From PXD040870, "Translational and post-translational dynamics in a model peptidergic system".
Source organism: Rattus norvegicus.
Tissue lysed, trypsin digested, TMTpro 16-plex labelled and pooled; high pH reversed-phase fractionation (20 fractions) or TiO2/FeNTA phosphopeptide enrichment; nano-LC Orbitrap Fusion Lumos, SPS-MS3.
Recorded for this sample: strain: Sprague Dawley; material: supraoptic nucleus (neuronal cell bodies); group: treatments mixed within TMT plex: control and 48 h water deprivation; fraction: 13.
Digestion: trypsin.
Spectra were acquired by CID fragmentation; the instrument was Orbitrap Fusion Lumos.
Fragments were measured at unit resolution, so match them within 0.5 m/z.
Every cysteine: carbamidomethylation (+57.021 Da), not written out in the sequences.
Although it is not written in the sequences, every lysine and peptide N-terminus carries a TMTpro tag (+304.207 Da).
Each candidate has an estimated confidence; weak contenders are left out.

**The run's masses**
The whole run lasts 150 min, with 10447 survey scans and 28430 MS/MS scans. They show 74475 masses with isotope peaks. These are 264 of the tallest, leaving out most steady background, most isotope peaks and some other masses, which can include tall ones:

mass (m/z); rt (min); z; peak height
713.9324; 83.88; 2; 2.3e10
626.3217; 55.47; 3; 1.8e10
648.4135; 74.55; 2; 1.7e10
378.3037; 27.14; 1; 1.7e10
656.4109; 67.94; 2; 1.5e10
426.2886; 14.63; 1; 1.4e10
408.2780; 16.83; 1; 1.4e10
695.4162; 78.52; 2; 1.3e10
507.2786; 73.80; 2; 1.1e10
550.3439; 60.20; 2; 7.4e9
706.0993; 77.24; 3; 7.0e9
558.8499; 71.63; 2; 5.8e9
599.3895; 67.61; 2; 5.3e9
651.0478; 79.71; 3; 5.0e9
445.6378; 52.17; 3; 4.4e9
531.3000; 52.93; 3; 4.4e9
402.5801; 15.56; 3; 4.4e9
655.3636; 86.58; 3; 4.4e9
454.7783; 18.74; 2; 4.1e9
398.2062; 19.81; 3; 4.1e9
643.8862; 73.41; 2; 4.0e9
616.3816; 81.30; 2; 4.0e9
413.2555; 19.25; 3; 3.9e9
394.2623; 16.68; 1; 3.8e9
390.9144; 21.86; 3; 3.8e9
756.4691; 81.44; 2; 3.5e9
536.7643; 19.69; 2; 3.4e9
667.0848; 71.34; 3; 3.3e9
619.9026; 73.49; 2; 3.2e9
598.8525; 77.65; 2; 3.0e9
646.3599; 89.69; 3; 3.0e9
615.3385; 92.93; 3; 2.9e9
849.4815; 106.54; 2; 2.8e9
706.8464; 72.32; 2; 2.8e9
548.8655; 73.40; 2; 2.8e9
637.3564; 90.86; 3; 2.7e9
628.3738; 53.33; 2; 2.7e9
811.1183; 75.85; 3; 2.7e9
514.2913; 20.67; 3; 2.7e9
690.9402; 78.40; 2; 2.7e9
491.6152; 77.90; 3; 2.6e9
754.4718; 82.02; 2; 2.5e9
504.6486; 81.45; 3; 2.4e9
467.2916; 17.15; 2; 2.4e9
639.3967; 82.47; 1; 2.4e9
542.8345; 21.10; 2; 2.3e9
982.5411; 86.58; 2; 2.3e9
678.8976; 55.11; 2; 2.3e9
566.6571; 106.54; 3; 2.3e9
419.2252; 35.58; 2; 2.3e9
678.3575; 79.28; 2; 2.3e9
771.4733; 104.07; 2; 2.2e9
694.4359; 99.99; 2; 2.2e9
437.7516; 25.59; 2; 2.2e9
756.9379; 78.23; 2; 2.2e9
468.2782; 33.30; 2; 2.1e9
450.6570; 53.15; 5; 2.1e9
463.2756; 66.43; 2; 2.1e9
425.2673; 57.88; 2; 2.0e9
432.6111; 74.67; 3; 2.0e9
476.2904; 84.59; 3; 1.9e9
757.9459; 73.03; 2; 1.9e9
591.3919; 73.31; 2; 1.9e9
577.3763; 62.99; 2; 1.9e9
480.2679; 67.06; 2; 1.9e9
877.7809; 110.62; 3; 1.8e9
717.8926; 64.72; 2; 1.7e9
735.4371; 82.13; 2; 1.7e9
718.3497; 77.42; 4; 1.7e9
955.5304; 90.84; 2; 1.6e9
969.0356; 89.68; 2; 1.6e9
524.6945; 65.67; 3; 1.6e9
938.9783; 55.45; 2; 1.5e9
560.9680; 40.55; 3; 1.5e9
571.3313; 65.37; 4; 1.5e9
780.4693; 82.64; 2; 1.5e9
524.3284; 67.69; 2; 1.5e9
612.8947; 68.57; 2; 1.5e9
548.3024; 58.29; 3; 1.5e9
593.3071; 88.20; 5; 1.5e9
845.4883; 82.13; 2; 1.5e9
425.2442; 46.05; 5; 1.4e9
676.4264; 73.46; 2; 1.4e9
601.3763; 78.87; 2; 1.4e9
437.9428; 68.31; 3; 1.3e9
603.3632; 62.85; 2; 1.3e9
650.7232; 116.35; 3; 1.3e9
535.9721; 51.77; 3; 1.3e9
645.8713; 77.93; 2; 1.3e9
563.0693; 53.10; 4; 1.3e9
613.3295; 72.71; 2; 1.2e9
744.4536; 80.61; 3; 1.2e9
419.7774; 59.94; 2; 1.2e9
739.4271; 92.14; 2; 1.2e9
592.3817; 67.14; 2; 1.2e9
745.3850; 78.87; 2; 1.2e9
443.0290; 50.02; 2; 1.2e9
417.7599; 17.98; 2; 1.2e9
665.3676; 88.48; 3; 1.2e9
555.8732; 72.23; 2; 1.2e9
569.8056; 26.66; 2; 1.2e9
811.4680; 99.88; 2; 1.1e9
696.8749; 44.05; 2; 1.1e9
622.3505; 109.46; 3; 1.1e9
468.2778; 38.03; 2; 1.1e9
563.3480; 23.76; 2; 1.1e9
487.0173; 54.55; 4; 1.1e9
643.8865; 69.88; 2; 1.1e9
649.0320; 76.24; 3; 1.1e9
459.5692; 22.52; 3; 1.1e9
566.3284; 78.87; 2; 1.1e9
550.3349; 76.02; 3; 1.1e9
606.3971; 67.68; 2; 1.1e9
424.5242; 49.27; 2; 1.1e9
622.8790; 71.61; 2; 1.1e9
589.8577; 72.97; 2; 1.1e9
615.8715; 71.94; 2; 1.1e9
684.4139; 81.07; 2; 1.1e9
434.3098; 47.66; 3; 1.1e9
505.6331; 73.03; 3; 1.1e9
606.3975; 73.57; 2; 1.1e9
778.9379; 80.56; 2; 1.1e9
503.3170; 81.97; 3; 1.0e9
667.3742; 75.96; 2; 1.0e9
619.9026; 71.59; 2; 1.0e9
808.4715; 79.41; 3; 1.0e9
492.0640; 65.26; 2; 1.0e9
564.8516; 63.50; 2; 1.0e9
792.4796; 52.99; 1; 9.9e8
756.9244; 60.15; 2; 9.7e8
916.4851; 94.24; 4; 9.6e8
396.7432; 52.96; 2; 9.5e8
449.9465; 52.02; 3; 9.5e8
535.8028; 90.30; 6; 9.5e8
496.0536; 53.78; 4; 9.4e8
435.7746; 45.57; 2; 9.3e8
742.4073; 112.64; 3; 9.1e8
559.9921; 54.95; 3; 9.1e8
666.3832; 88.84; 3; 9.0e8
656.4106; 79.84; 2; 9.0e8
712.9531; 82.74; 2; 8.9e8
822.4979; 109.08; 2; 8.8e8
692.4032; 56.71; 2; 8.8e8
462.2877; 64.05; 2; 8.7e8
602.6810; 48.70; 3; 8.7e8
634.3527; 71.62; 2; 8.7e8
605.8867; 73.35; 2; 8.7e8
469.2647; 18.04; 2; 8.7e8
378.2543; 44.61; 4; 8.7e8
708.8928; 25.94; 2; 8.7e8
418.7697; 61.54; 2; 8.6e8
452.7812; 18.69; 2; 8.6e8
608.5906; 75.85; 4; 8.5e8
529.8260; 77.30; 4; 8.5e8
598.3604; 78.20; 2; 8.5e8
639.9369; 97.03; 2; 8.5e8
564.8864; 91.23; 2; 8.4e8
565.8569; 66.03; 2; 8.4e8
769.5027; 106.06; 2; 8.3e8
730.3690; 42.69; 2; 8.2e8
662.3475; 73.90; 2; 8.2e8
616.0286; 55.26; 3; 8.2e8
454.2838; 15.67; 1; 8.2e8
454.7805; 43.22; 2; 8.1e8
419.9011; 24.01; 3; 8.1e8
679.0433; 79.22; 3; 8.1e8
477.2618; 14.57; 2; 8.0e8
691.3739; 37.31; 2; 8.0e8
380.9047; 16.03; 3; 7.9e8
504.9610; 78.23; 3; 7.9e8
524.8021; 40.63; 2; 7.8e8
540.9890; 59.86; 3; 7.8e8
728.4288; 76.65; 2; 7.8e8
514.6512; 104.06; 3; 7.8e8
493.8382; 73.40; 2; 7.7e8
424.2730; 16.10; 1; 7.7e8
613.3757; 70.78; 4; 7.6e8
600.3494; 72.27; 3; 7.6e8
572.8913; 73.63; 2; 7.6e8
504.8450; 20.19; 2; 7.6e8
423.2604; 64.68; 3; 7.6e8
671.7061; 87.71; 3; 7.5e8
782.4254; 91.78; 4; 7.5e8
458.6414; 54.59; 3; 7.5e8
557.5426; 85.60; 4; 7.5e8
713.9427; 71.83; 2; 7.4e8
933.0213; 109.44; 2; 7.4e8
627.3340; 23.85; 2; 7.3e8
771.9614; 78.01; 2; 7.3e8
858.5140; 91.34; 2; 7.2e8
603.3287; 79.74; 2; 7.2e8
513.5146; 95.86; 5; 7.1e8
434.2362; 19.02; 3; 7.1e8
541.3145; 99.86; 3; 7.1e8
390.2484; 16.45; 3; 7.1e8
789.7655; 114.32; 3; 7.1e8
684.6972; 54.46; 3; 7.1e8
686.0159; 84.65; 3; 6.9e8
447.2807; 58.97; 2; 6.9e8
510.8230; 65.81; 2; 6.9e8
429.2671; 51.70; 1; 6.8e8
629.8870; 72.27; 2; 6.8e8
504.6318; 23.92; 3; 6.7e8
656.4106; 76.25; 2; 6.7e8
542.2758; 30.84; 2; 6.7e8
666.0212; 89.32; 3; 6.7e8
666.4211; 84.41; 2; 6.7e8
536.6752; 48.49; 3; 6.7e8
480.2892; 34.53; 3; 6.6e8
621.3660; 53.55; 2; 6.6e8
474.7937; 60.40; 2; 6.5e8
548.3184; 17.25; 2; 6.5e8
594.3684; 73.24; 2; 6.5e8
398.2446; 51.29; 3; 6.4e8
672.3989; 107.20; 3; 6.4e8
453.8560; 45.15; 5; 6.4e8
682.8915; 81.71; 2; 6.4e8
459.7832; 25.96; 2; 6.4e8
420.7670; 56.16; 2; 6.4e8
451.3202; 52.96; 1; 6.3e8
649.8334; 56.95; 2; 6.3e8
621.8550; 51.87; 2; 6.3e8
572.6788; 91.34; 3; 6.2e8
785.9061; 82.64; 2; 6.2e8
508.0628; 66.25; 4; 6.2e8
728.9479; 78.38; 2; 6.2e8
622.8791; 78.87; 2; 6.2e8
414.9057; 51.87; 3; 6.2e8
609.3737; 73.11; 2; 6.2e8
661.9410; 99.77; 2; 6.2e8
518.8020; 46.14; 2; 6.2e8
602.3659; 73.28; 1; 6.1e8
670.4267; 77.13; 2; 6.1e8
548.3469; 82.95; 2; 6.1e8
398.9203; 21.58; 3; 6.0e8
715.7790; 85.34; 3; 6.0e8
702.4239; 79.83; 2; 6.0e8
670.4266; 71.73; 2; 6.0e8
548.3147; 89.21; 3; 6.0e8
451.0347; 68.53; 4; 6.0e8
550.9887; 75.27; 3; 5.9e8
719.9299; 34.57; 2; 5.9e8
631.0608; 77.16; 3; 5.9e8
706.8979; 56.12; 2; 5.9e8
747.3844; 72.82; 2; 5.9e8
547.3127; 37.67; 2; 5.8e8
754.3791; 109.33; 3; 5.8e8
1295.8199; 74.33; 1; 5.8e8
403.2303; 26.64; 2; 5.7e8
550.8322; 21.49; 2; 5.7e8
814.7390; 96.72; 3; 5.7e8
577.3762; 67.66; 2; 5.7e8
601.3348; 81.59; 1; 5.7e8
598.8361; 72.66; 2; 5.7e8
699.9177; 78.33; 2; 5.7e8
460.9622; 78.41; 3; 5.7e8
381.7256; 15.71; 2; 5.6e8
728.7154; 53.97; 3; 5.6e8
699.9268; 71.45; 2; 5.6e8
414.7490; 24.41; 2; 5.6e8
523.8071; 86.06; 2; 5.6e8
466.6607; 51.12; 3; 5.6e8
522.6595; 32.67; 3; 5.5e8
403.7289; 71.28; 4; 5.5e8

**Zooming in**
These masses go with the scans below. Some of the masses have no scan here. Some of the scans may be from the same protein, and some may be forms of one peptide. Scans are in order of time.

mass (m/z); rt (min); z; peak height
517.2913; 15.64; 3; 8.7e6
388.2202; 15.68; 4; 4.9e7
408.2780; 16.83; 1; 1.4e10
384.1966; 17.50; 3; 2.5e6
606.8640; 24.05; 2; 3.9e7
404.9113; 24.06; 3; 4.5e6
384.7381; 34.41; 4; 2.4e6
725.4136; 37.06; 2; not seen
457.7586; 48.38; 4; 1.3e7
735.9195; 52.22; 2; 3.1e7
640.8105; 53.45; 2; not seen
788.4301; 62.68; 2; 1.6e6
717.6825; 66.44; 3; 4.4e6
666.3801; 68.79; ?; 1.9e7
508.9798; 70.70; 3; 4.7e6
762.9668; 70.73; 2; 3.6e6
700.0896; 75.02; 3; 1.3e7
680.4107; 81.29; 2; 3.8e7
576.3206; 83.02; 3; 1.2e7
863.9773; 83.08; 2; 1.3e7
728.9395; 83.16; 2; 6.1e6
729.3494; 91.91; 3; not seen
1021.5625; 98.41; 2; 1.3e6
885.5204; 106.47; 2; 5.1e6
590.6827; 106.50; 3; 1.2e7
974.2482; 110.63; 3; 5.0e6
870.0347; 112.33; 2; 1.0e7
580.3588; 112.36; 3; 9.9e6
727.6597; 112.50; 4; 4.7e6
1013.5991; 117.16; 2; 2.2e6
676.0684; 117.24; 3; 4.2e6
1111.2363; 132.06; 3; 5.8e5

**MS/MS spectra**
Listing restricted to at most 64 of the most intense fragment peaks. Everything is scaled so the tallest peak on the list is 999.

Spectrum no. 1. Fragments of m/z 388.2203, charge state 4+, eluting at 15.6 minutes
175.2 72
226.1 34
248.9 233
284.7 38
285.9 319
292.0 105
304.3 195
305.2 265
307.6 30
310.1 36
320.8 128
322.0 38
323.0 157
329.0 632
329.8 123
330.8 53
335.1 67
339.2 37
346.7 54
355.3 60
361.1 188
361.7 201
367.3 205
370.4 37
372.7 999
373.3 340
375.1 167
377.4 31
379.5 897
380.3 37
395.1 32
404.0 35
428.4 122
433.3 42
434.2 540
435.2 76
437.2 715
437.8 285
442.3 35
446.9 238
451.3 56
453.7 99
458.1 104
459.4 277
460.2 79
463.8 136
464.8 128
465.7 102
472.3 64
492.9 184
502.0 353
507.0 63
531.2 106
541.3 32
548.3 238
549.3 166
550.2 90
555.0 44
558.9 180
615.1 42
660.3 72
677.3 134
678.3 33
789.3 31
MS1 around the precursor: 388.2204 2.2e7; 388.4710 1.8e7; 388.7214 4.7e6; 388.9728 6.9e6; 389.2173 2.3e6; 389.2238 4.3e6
Interpretation: ENEEHKR - very strong, 98%
Annotated peaks: {"175.2": "y1", "304.3": "y2++", "437.2": "y4++", "292.0": "y4+++", "502.0": "y5++", "558.9": "y6++", "434.2": "b1", "548.3": "b2", "677.3": "b3", "472.3": "b5++", "459.4": "b6+++", "428.4": "y4-H2O++", "531.2": "b2-NH3", "660.3": "b3-NH3", "435.2": "b1 M+1", "678.3": "b3 M+1"}

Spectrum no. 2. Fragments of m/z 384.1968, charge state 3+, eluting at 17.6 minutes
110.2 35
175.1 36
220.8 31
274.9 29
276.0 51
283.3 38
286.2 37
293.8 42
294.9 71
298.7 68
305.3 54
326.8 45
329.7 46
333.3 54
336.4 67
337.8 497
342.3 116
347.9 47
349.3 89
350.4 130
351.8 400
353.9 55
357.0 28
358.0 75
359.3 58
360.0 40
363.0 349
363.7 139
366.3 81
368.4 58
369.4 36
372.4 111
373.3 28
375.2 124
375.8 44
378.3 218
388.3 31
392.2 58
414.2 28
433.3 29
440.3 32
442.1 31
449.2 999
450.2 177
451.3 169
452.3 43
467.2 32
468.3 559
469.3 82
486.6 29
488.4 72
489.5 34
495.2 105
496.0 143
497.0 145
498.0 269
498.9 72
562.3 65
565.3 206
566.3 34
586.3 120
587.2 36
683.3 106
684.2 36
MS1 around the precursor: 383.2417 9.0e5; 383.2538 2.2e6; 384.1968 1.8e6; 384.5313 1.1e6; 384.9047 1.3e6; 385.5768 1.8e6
Interpretation: YPHGGCR - strong, 95%
Annotated peaks: {"175.1": "y1", "392.2": "y3", "449.2": "y4", "586.3": "y5", "683.3": "y6", "342.3": "y6++", "468.3": "b1", "565.3": "b2", "351.8": "b3++", "375.2": "y3-NH3", "440.3": "a1", "378.3": "parent-H2O+++", "110.2": "imm H", "450.2": "y4 M+1", "469.3": "b1 M+1", "566.3": "b2 M+1", "587.2": "y5 M+1", "684.2": "y6 M+1"}

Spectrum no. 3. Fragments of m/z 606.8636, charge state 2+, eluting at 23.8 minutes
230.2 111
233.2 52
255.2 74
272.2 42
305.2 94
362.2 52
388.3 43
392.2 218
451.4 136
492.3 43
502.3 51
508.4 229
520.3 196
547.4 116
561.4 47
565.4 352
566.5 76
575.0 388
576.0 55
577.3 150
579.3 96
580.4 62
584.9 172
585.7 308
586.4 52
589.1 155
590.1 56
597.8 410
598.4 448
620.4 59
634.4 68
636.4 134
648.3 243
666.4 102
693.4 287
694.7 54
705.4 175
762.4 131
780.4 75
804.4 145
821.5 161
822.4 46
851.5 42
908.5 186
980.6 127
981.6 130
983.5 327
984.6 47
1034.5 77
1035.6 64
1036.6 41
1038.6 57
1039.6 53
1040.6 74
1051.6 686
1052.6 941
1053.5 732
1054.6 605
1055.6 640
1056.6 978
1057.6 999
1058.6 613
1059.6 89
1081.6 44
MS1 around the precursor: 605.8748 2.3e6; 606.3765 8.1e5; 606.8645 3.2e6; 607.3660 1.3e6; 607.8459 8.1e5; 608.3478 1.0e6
Interpretation: SQGAGGK - very strong, 99%
Annotated peaks: {"451.4": "y1", "508.4": "y2", "565.4": "y3", "636.4": "y4", "693.4": "y5", "821.5": "y6", "392.2": "b1", "520.3": "b2", "577.3": "b3", "648.3": "b4", "705.4": "b5", "762.4": "b6", "547.4": "y3-H2O", "804.4": "y6-NH3", "502.3": "b2-H2O", "492.3": "a2", "620.4": "a4", "597.8": "parent-H2O++", "566.5": "y3 M+1", "822.4": "y6 M+1"}

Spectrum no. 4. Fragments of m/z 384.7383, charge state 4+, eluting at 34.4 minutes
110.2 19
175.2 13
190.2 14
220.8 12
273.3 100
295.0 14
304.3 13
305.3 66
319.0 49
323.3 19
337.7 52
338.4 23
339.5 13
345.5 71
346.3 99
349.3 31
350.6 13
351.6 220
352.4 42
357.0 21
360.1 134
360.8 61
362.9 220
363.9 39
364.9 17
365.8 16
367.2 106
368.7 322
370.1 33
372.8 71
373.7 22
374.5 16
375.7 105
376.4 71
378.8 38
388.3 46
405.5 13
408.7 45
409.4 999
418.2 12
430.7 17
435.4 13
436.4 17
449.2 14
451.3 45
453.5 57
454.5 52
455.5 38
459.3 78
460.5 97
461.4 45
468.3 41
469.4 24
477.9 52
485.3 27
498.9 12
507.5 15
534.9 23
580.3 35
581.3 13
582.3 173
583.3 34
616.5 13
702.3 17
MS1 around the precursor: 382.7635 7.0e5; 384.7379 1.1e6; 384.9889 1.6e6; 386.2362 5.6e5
Interpretation: YNHPLRK - very strong, 99%
Annotated peaks: {"451.3": "y1", "409.4": "y4++", "273.3": "y4+++", "477.9": "y5++", "468.3": "b1", "582.3": "b2", "360.1": "b3++", "408.7": "b4++", "362.9": "b6+++", "583.3": "b2 M+1"}

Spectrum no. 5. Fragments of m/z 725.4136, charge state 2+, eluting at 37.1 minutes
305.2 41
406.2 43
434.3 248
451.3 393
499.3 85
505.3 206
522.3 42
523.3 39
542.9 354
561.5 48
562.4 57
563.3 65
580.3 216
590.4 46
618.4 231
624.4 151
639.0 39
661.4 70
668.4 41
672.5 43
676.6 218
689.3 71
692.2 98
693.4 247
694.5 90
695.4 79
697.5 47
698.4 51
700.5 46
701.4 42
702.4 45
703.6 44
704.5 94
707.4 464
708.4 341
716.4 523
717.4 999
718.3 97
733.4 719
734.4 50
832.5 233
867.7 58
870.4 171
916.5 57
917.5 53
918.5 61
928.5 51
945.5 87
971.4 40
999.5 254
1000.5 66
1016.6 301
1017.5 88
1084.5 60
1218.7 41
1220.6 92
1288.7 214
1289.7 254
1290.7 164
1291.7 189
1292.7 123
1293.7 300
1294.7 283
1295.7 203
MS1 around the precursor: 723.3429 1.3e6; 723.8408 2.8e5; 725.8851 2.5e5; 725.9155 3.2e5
Interpretation: EAIDHEK - very strong, 99%
Annotated peaks: {"451.3": "y1", "580.3": "y2", "717.4": "y3", "832.5": "y4", "945.5": "y5", "1016.6": "y6", "434.3": "b1", "505.3": "b2", "618.4": "b3", "733.4": "b4", "870.4": "b5", "999.5": "b6", "562.4": "y2-H2O", "563.3": "y2-NH3", "700.5": "y3-NH3", "928.5": "y5-NH3", "406.2": "a1", "590.4": "a3", "971.4": "a6", "716.4": "parent-H2O++", "718.3": "y3 M+1", "734.4": "b4 M+1", "1000.5": "b6 M+1", "1017.5": "y6 M+1"}

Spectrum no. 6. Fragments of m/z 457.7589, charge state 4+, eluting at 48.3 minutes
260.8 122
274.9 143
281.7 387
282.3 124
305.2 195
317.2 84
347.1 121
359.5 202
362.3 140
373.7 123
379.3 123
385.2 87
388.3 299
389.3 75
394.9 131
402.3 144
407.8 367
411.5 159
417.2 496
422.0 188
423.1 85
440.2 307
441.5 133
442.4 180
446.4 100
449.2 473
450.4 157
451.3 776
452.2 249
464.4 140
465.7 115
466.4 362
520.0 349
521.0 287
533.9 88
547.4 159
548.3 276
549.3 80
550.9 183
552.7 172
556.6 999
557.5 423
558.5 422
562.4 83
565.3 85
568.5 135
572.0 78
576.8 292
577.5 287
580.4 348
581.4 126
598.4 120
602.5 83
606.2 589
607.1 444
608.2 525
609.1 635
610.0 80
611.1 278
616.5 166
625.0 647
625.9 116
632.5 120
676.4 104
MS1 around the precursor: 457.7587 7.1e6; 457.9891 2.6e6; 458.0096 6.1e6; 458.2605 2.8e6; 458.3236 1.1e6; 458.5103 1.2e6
Interpretation: GWQNHLAHEK - very strong, 99%
Annotated peaks: {"451.3": "y1", "580.4": "y2", "520.0": "y6++", "576.8": "y7++", "362.3": "b1", "548.3": "b2", "676.4": "b3", "464.4": "b5++", "556.6": "b7++", "625.0": "b8++", "417.2": "b8+++", "452.2": "y1 M+1", "549.3": "b2 M+1", "581.4": "y2 M+1"}

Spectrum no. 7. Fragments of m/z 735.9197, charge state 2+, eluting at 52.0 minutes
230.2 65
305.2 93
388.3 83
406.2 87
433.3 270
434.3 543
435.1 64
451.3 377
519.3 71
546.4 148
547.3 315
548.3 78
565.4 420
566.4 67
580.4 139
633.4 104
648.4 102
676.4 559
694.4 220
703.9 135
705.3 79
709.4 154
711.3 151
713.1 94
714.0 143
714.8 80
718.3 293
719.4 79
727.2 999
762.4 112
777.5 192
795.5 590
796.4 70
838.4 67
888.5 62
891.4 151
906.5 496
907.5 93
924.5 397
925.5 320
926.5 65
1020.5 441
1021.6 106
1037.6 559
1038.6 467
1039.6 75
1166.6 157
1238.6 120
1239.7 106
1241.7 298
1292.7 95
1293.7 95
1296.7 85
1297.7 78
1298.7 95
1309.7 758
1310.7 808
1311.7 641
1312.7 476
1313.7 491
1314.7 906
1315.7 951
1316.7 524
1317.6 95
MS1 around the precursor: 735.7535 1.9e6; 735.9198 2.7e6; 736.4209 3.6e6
Interpretation: EIETENK - very strong, 98%
Annotated peaks: {"451.3": "y1", "565.4": "y2", "694.4": "y3", "795.5": "y4", "924.5": "y5", "1037.6": "y6", "434.3": "b1", "547.3": "b2", "676.4": "b3", "777.5": "b4", "906.5": "b5", "1020.5": "b6", "433.3": "y1-H2O", "888.5": "b5-H2O", "406.2": "a1", "648.4": "a3", "727.2": "parent-H2O++", "435.1": "b1 M+1", "566.4": "y2 M+1", "796.4": "y4 M+1", "1021.6": "b6 M+1", "1038.6": "y6 M+1"}

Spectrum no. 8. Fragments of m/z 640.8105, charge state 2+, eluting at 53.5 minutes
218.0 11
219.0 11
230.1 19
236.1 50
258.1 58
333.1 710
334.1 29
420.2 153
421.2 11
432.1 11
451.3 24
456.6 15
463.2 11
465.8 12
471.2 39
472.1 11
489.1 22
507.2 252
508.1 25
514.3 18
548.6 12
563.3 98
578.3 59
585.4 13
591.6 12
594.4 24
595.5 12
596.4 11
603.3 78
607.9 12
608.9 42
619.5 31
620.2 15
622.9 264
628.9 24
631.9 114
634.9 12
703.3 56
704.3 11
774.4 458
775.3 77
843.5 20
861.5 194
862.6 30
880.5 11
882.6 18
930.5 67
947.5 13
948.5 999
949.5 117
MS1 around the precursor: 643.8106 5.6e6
Interpretation: GTDPVSSPCG - very strong, 99%
Annotated peaks: {"236.1": "y2", "333.1": "y3", "420.2": "y4", "507.2": "y5", "703.3": "y7", "578.3": "b3", "774.4": "b5", "861.5": "b6", "948.5": "b7", "489.1": "y5-H2O", "930.5": "b7-H2O", "631.9": "parent-H2O++", "421.2": "y4 M+1", "508.1": "y5 M+1", "704.3": "y7 M+1", "775.3": "b5 M+1", "862.6": "b6 M+1", "949.5": "b7 M+1"}

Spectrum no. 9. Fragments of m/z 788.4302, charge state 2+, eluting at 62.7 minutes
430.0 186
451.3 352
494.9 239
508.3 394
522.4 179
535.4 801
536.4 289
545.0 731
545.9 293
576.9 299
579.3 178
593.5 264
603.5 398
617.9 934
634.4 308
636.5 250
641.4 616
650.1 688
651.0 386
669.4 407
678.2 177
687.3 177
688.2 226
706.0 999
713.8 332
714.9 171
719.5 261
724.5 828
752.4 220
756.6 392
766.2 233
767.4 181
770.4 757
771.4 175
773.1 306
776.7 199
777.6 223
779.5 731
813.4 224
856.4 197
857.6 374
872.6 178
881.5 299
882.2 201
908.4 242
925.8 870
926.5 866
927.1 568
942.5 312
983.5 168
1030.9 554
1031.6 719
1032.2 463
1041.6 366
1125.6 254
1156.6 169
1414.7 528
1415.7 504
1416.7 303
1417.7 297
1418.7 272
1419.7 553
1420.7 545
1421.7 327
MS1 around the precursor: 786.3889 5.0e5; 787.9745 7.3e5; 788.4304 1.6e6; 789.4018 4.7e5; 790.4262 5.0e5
Interpretation: DDVQ(deam)GYAAK - very strong, 99%
Annotated peaks: {"451.3": "y1", "522.4": "y2", "593.5": "y3", "756.6": "y4", "813.4": "y5", "942.5": "y6", "1041.6": "y7", "1156.6": "y8", "535.4": "b2", "634.4": "b3", "983.5": "b6", "1125.6": "b8", "779.5": "parent-H2O++", "536.4": "b2 M+1"}

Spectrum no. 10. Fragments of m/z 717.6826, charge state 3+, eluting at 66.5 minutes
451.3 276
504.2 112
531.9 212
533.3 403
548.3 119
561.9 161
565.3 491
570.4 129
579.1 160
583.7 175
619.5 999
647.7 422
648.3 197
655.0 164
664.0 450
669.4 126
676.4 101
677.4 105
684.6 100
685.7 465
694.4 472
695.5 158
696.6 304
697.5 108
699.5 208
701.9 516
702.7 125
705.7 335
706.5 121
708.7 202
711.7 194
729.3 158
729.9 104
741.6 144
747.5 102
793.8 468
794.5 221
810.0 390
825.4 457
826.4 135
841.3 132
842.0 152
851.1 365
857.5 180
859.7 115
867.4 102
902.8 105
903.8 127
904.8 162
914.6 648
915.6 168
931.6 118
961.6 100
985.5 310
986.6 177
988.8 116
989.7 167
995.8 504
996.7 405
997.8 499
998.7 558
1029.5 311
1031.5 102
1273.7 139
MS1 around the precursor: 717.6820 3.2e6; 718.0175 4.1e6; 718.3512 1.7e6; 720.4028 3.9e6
Interpretation: IDYECHDGYENK - very strong, 99%
Annotated peaks: {"451.3": "y1", "565.3": "y2", "694.4": "y3", "857.5": "y4", "914.6": "y5", "1029.5": "y6", "583.7": "y7++", "664.0": "y8++", "810.0": "y10++", "867.4": "y11++", "533.3": "b2", "825.4": "b4", "985.5": "b5", "561.9": "b6++", "619.5": "b7++", "647.7": "b8++", "729.3": "b9++", "793.8": "b10++", "851.1": "b11++", "677.4": "y3-NH3", "842.0": "b11-H2O++", "711.7": "parent-H2O+++", "695.5": "y3 M+1", "826.4": "b4 M+1", "915.6": "y5 M+1", "986.6": "b5 M+1"}

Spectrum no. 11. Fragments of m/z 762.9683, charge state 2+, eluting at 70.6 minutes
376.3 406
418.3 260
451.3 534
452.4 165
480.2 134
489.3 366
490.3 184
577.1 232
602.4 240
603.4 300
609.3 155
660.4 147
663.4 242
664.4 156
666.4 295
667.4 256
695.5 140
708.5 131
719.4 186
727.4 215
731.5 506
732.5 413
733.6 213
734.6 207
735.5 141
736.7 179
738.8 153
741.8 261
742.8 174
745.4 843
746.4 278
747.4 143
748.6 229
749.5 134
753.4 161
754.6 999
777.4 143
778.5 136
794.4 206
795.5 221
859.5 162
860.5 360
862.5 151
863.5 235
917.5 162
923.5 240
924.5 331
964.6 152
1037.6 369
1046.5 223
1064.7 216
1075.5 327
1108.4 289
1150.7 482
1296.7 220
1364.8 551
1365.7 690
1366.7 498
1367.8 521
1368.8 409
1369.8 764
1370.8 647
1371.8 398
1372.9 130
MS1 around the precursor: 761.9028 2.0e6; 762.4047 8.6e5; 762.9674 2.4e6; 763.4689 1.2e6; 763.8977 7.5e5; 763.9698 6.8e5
Interpretation: ALLEQSQK - very strong, 99%
Annotated peaks: {"451.3": "y1", "666.4": "y3", "794.4": "y4", "923.5": "y5", "376.3": "b1", "489.3": "b2", "602.4": "b3", "731.5": "b4", "859.5": "b5", "777.4": "y4-NH3", "452.4": "y1 M+1"}

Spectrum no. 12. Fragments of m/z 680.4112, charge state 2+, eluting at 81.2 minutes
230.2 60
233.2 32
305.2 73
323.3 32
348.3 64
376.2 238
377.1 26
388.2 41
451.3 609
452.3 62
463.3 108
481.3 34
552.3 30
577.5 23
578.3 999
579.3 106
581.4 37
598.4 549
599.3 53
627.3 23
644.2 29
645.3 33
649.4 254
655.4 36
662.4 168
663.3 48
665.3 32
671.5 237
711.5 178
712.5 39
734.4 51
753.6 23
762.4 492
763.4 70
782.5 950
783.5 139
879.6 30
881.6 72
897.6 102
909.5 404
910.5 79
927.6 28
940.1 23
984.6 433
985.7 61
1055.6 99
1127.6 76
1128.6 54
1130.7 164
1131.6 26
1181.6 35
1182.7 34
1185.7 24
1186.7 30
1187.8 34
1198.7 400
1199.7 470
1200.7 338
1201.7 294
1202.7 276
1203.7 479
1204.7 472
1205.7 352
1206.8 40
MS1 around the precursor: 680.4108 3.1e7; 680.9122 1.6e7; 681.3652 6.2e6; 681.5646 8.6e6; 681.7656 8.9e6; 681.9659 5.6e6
Interpretation: ASDALFK - very strong, 99%
Annotated peaks: {"451.3": "y1", "598.4": "y2", "711.5": "y3", "782.5": "y4", "897.6": "y5", "984.6": "y6", "376.2": "b1", "463.3": "b2", "578.3": "b3", "649.4": "b4", "762.4": "b5", "909.5": "b6", "581.4": "y2-NH3", "879.6": "y5-H2O", "348.3": "a1", "734.4": "a5", "881.6": "a6", "671.5": "parent-H2O++", "377.1": "b1 M+1", "452.3": "y1 M+1", "579.3": "b3 M+1", "599.3": "y2 M+1", "712.5": "y3 M+1", "763.4": "b5 M+1", "783.5": "y4 M+1", "910.5": "b6 M+1", "985.7": "y6 M+1"}

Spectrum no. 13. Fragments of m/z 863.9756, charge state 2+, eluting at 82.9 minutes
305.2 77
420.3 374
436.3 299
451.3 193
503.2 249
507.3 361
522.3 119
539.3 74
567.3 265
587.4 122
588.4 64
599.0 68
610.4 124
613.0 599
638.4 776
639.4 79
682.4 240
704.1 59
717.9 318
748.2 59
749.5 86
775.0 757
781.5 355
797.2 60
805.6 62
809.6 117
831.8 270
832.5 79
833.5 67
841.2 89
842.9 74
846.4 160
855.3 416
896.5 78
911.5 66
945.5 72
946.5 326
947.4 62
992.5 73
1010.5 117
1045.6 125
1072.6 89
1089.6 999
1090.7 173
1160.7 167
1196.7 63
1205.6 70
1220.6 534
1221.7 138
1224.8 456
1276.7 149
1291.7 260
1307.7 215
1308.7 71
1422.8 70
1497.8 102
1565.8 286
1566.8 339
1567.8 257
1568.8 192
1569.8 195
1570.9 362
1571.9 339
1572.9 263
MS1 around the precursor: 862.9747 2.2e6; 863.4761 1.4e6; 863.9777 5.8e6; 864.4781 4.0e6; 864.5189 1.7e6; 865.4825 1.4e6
Interpretation: MAPLNDVCAK - strong, 95%
Annotated peaks: {"451.3": "y1", "522.3": "y2", "682.4": "y3", "781.5": "y4", "896.5": "y5", "1010.5": "y6", "1220.6": "y8", "1291.7": "y9", "436.3": "b1", "507.3": "b2", "946.5": "b6", "1045.6": "b7", "1205.6": "b8", "1276.7": "b9", "992.5": "y6-H2O", "855.3": "parent-H2O++", "947.4": "b6 M+1", "1221.7": "y8 M+1"}

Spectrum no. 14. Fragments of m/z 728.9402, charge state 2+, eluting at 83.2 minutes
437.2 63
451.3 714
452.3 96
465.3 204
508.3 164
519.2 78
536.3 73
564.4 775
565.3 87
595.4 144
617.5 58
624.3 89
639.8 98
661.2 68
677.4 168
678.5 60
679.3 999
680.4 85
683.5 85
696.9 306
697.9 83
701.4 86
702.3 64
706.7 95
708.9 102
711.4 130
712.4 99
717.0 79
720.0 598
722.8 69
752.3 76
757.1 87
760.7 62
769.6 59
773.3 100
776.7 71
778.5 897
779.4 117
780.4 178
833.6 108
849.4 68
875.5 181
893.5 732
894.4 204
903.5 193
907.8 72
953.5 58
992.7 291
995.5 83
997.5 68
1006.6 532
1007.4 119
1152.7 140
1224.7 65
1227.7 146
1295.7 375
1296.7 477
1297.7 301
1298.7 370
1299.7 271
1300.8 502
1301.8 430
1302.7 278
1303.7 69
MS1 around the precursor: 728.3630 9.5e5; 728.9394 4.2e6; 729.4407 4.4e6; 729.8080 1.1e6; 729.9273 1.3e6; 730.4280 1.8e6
Interpretation: CVDTILK - moderate, 80%; else CVDTLLK - very weak, 20%
The I/L forms fit the peaks equally well.
Annotated peaks (top candidate): {"451.3": "y1", "564.4": "y2", "677.4": "y3", "778.5": "y4", "992.7": "y6", "465.3": "b1", "679.3": "b3", "780.4": "b4", "1006.6": "b6", "760.7": "y4-H2O", "661.2": "b3-H2O", "437.2": "a1", "536.3": "a2", "875.5": "y5-H2O or b5-H2O", "893.5": "y5 or b5", "720.0": "parent-H2O++", "452.3": "y1 M+1", "565.3": "y2 M+1", "678.5": "y3 M+1", "680.4": "b3 M+1", "779.4": "y4 M+1", "1007.4": "b6 M+1"}

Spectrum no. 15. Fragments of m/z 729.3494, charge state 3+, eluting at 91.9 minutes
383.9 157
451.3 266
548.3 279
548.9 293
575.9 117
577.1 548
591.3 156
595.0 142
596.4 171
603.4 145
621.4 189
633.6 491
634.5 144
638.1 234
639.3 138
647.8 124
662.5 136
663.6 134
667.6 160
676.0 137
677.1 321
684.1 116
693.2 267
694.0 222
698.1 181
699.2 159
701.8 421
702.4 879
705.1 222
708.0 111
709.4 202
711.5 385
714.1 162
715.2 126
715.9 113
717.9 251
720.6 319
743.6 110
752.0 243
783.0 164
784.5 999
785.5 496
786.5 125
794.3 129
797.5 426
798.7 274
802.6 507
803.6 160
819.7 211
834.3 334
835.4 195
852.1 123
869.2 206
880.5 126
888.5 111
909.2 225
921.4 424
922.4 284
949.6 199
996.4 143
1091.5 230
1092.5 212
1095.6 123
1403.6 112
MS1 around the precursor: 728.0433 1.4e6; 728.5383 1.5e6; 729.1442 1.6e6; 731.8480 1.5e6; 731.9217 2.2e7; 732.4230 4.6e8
Interpretation: SQTYPDVGLSNEDWDR - very strong, 99%
Annotated peaks: {"591.3": "y4", "834.3": "y6", "921.4": "y7", "1091.5": "y9", "701.8": "y12++", "621.4": "b3", "784.5": "b4", "996.4": "b6", "1095.6": "b7", "577.1": "b8++", "633.6": "b9++", "677.1": "b10++", "798.7": "b12++", "603.4": "b3-H2O", "785.5": "b4 M+1", "835.4": "y6 M+1", "922.4": "y7 M+1"}

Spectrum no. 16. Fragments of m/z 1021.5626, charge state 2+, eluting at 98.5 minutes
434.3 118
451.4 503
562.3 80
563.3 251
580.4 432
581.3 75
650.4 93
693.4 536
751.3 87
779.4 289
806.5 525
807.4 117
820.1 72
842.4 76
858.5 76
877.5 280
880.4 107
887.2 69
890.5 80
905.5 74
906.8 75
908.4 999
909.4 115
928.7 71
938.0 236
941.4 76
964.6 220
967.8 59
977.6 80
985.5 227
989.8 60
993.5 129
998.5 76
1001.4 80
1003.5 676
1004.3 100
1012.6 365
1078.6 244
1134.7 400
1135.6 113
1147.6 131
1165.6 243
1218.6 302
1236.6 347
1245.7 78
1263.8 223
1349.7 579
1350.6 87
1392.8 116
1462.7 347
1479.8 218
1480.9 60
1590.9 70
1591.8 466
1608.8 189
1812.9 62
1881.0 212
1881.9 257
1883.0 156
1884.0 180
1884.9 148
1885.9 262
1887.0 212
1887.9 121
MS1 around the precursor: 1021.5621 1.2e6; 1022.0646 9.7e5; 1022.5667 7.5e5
Interpretation: EESEELGSALLEK - very strong, 99%
Annotated peaks: {"451.4": "y1", "580.4": "y2", "693.4": "y3", "806.5": "y4", "877.5": "y5", "964.6": "y6", "1134.7": "y8", "1263.8": "y9", "1392.8": "y10", "1479.8": "y11", "1608.8": "y12", "434.3": "b1", "563.3": "b2", "650.4": "b3", "779.4": "b4", "908.4": "b5", "1078.6": "b7", "1165.6": "b8", "1236.6": "b9", "1349.7": "b10", "1462.7": "b11", "1591.8": "b12", "562.3": "y2-H2O", "1245.7": "y9-H2O", "1590.9": "y12-H2O", "890.5": "b5-H2O", "1003.5": "b6-H2O", "1147.6": "b8-H2O", "1218.6": "b9-H2O", "751.3": "a4", "880.4": "a5", "1012.6": "parent-H2O++", "581.3": "y2 M+1", "807.4": "y4 M+1", "909.4": "b5 M+1", "1004.3": "b6-H2O M+1", "1135.6": "y8 M+1", "1350.6": "b10 M+1", "1480.9": "y11 M+1"}

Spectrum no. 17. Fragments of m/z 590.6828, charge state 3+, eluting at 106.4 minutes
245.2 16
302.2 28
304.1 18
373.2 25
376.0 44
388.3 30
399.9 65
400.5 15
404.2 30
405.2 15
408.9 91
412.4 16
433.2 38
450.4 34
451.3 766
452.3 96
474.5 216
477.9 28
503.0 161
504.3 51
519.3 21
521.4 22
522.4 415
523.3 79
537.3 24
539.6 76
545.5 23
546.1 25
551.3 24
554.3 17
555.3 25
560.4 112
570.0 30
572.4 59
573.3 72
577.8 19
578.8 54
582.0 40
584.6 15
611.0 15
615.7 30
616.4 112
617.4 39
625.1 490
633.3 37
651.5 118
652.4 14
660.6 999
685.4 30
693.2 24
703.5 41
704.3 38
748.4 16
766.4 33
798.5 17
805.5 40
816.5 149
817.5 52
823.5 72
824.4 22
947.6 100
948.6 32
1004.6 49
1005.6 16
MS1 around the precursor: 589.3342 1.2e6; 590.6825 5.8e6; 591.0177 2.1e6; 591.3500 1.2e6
Interpretation: VVLSLMGDEAK - very strong, 99%
Annotated peaks: {"451.3": "y1", "522.4": "y2", "651.5": "y3", "766.4": "y4", "823.5": "y5", "477.9": "y6++", "404.2": "b1", "616.4": "b3", "703.5": "b4", "816.5": "b5", "408.9": "b5++", "947.6": "b6", "474.5": "b6++", "1004.6": "b7", "503.0": "b7++", "560.4": "b8++", "625.1": "b9++", "660.6": "b10++", "805.5": "y5-H2O", "551.3": "b8-H2O++", "452.3": "y1 M+1", "523.3": "y2 M+1", "617.4": "b3 M+1", "652.4": "y3 M+1", "817.5": "b5 M+1", "824.4": "y5 M+1", "948.6": "b6 M+1", "1005.6": "b7 M+1"}

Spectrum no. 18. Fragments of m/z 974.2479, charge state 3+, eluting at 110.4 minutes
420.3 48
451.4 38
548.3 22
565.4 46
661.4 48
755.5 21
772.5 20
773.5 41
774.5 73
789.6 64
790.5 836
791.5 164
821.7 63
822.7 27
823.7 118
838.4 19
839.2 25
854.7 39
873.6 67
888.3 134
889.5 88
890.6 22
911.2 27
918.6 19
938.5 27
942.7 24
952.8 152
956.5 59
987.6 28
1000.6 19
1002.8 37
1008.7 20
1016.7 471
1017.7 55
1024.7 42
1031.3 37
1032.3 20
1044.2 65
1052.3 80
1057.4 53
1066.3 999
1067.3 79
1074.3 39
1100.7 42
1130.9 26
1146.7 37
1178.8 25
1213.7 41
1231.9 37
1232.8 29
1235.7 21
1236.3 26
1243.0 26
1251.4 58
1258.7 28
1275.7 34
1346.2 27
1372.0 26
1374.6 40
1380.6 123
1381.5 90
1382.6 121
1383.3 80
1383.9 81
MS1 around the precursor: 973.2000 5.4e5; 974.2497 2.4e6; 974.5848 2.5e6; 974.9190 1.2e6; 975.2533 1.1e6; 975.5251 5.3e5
Interpretation: DQLIVNLLKEEQVPQNK - very strong, 99%
Annotated peaks: {"451.4": "y1", "565.4": "y2", "790.5": "y4", "889.5": "y5", "1146.7": "y7", "1275.7": "y8", "854.7": "y9++", "911.2": "y10++", "1024.7": "y12++", "1074.3": "y13++", "1130.9": "y14++", "1251.4": "y16++", "420.3": "b1", "548.3": "b2", "661.4": "b3", "774.5": "b4", "873.6": "b5", "987.6": "b6", "1100.7": "b7", "1213.7": "b8", "823.7": "b9++", "888.3": "b10++", "952.8": "b11++", "1016.7": "b12++", "1066.3": "b13++", "772.5": "y4-H2O", "773.5": "y4-NH3", "1258.7": "y8-NH3", "791.5": "y4 M+1", "890.6": "y5 M+1"}

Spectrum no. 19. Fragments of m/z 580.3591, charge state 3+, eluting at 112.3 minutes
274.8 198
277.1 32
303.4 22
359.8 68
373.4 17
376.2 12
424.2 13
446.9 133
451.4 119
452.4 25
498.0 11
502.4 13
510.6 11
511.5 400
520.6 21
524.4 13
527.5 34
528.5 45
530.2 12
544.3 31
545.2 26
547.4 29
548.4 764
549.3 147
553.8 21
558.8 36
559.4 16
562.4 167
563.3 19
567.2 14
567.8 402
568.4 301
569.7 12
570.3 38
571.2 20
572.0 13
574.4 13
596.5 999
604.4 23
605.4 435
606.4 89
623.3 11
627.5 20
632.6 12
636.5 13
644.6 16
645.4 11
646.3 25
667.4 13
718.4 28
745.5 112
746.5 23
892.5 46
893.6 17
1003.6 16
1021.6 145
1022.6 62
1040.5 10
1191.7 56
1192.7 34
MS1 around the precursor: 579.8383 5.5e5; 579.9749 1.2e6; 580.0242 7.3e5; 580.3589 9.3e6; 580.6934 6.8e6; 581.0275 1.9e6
Interpretation: IVEVFEIGPK - very strong, 99%
Annotated peaks: {"451.4": "y1", "548.4": "y2", "274.8": "y2++", "605.4": "y3", "303.4": "y3++", "718.4": "y4", "359.8": "y4++", "547.4": "y7++", "646.3": "b3", "745.5": "b4", "892.5": "b5", "446.9": "b5++", "1021.6": "b6", "511.5": "b6++", "567.8": "b7++", "1191.7": "b8", "596.5": "b8++", "558.8": "b7-H2O++", "452.4": "y1 M+1", "549.3": "y2 M+1", "606.4": "y3 M+1", "746.5": "b4 M+1", "893.6": "b5 M+1", "1022.6": "b6 M+1", "1192.7": "b8 M+1"}

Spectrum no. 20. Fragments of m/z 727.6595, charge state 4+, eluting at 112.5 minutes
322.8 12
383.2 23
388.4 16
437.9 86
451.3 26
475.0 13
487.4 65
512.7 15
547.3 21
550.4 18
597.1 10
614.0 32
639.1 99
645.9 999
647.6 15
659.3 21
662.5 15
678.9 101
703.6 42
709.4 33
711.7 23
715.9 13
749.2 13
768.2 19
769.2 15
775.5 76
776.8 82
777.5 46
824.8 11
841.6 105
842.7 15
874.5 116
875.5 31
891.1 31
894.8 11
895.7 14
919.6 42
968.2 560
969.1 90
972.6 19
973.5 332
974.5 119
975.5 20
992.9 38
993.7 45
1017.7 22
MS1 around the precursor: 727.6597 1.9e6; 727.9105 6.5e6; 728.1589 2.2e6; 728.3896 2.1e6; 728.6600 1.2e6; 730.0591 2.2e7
Interpretation: IEPMVVPGVEFEPMLIPHHK - very strong, 99%
Annotated peaks: {"451.3": "y1", "639.1": "y8++", "703.6": "y9++", "776.8": "y10++", "841.6": "y11++", "891.1": "y12++", "919.6": "y13++", "968.2": "y14++", "645.9": "y14+++", "1017.7": "y15++", "547.3": "b2", "775.5": "b4", "874.5": "b5", "437.9": "b5++", "973.5": "b6", "875.5": "b5 M+1", "974.5": "b6 M+1"}

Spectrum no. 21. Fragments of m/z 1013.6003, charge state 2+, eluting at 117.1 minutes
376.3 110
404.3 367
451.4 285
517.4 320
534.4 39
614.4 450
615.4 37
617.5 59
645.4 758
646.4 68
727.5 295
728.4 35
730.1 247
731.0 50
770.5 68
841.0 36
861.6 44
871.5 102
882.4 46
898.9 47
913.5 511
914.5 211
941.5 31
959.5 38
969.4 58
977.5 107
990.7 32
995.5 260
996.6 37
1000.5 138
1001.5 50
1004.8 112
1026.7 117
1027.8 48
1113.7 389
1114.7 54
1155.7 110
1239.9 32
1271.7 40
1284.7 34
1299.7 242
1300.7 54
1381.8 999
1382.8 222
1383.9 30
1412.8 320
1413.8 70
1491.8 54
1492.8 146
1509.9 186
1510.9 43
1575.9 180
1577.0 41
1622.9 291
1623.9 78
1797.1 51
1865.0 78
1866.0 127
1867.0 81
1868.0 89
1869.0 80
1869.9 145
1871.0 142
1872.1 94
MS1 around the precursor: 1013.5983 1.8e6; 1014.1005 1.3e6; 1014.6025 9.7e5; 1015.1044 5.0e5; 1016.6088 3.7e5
Interpretation: VIQPEEIWLYK - very strong, 99%
Annotated peaks: {"451.4": "y1", "614.4": "y2", "727.5": "y3", "913.5": "y4", "1026.7": "y5", "1155.7": "y6", "1284.7": "y7", "1381.8": "y8", "1509.9": "y9", "1622.9": "y10", "404.3": "b1", "517.4": "b2", "645.4": "b3", "871.5": "b5", "1000.5": "b6", "1113.7": "b7", "1299.7": "b8", "1412.8": "b9", "1575.9": "b10", "1491.8": "y9-H2O", "1492.8": "y9-NH3", "376.3": "a1", "617.5": "a3", "1271.7": "a8", "1004.8": "parent-H2O++", "615.4": "y2 M+1", "646.4": "b3 M+1", "728.4": "y3 M+1", "914.5": "y4 M+1", "1001.5": "b6 M+1", "1027.8": "y5 M+1", "1114.7": "b7 M+1", "1300.7": "b8 M+1", "1382.8": "y8 M+1", "1413.8": "b9 M+1", "1510.9": "y9 M+1", "1577.0": "b10 M+1", "1623.9": "y10 M+1"}

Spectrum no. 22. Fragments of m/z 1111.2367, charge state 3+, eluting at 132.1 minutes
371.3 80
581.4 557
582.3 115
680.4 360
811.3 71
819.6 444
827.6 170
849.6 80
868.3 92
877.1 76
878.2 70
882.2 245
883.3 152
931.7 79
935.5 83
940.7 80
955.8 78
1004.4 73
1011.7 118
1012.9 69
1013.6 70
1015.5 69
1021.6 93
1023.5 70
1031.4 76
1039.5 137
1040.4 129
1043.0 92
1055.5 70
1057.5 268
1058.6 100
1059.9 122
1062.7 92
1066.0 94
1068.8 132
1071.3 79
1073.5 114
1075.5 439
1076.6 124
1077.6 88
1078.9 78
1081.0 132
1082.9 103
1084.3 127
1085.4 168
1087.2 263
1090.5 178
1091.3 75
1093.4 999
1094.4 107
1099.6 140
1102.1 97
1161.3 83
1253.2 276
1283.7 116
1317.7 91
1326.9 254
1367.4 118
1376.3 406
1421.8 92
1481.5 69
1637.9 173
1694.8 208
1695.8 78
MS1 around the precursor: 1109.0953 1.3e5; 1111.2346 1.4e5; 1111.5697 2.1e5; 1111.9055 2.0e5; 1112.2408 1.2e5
Interpretation: APSDSGPGTSFLGSEPAWDNNLFVPLPVR - strong, 90%
Annotated peaks: {"371.3": "y3", "581.4": "y5", "680.4": "y6", "827.6": "y7", "940.7": "y8", "1283.7": "y11", "1637.9": "y14", "819.6": "y14++", "1421.8": "b12", "1694.8": "b15", "1082.9": "b19++", "1253.2": "b22++", "1326.9": "b23++", "1376.3": "b24++", "1481.5": "b26++", "1073.5": "b19-H2O++", "1317.7": "b23-H2O++", "1367.4": "b24-H2O++", "582.3": "y5 M+1", "1695.8": "b15 M+1"}

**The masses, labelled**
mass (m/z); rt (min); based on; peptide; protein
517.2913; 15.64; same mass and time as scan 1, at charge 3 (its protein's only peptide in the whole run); ENEEHKR; Tnik (rests on one peptide)
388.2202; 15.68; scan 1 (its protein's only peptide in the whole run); ENEEHKR; Tnik (rests on one peptide)
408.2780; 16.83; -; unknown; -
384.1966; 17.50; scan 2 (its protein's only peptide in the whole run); YPHGGCR; Megf8 (rests on one peptide)
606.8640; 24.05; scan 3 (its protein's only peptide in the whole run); SQGAGGK; Itga7 (rests on one peptide)
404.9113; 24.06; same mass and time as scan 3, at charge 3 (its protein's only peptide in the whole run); SQGAGGK; Itga7 (rests on one peptide)
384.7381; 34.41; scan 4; YNHPLRK; Lmbrd2
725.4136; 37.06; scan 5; EAIDHEK; Rps6ka1
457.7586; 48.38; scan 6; GWQNHLAHEK; Wdfy3
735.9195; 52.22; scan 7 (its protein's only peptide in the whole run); EIETENK; Ercc4 (rests on one peptide)
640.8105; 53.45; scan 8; GTDPVSSPCG; Clcc1
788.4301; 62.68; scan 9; DDVQ(deam)GYAAK; Ap2a2
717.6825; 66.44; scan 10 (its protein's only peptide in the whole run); IDYECHDGYENK; Cfhr2l1 (rests on one peptide)
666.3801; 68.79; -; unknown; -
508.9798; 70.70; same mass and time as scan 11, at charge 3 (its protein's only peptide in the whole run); ALLEQSQK; Gorab (rests on one peptide)
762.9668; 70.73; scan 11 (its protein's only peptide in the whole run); ALLEQSQK; Gorab (rests on one peptide)
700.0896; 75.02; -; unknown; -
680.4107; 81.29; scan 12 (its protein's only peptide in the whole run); ASDALFK; Bcap29 (rests on one peptide)
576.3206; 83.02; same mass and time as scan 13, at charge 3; MAPLNDVCAK; Clcc1
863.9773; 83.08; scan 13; MAPLNDVCAK; Clcc1
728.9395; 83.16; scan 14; CVDTILK (I or L uncertain); Lmbrd2
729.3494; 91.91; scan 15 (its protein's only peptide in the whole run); SQTYPDVGLSNEDWDR; Grip1 (rests on one peptide)
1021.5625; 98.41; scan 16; EESEELGSALLEK; Pja2
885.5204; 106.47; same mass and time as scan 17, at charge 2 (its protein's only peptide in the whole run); VVLSLMGDEAK; Akap1 (rests on one peptide)
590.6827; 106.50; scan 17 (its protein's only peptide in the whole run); VVLSLMGDEAK; Akap1 (rests on one peptide)
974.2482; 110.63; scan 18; DQLIVNLLKEEQVPQNK; Ldha
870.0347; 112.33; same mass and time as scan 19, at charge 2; IVEVFEIGPK; Col12a1
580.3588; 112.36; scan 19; IVEVFEIGPK; Col12a1
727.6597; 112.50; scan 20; IEPMVVPGVEFEPMLIPHHK; Ddhd2
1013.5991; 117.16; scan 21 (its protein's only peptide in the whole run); VIQPEEIWLYK; Plpp4 (rests on one peptide)
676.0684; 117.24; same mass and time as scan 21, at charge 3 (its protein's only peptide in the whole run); VIQPEEIWLYK; Plpp4 (rests on one peptide)
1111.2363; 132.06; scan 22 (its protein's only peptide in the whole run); APSDSGPGTSFLGSEPAWDNNLFVPLPVR; Phyhd1 (rests on one peptide)

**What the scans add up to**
- Scans 4 and 14: 2 peptides of LMBR1 domain containing 2 (Lmbrd2, D3ZUP8). These scans cover residues 260-273 of its 694 residues.
- Scans 8 and 13: 2 peptides of Chloride channel CLIC-like protein 1 (Clcc1, Q9WU61). These scans cover residues 247-256 and 532-541 of its 541 residues.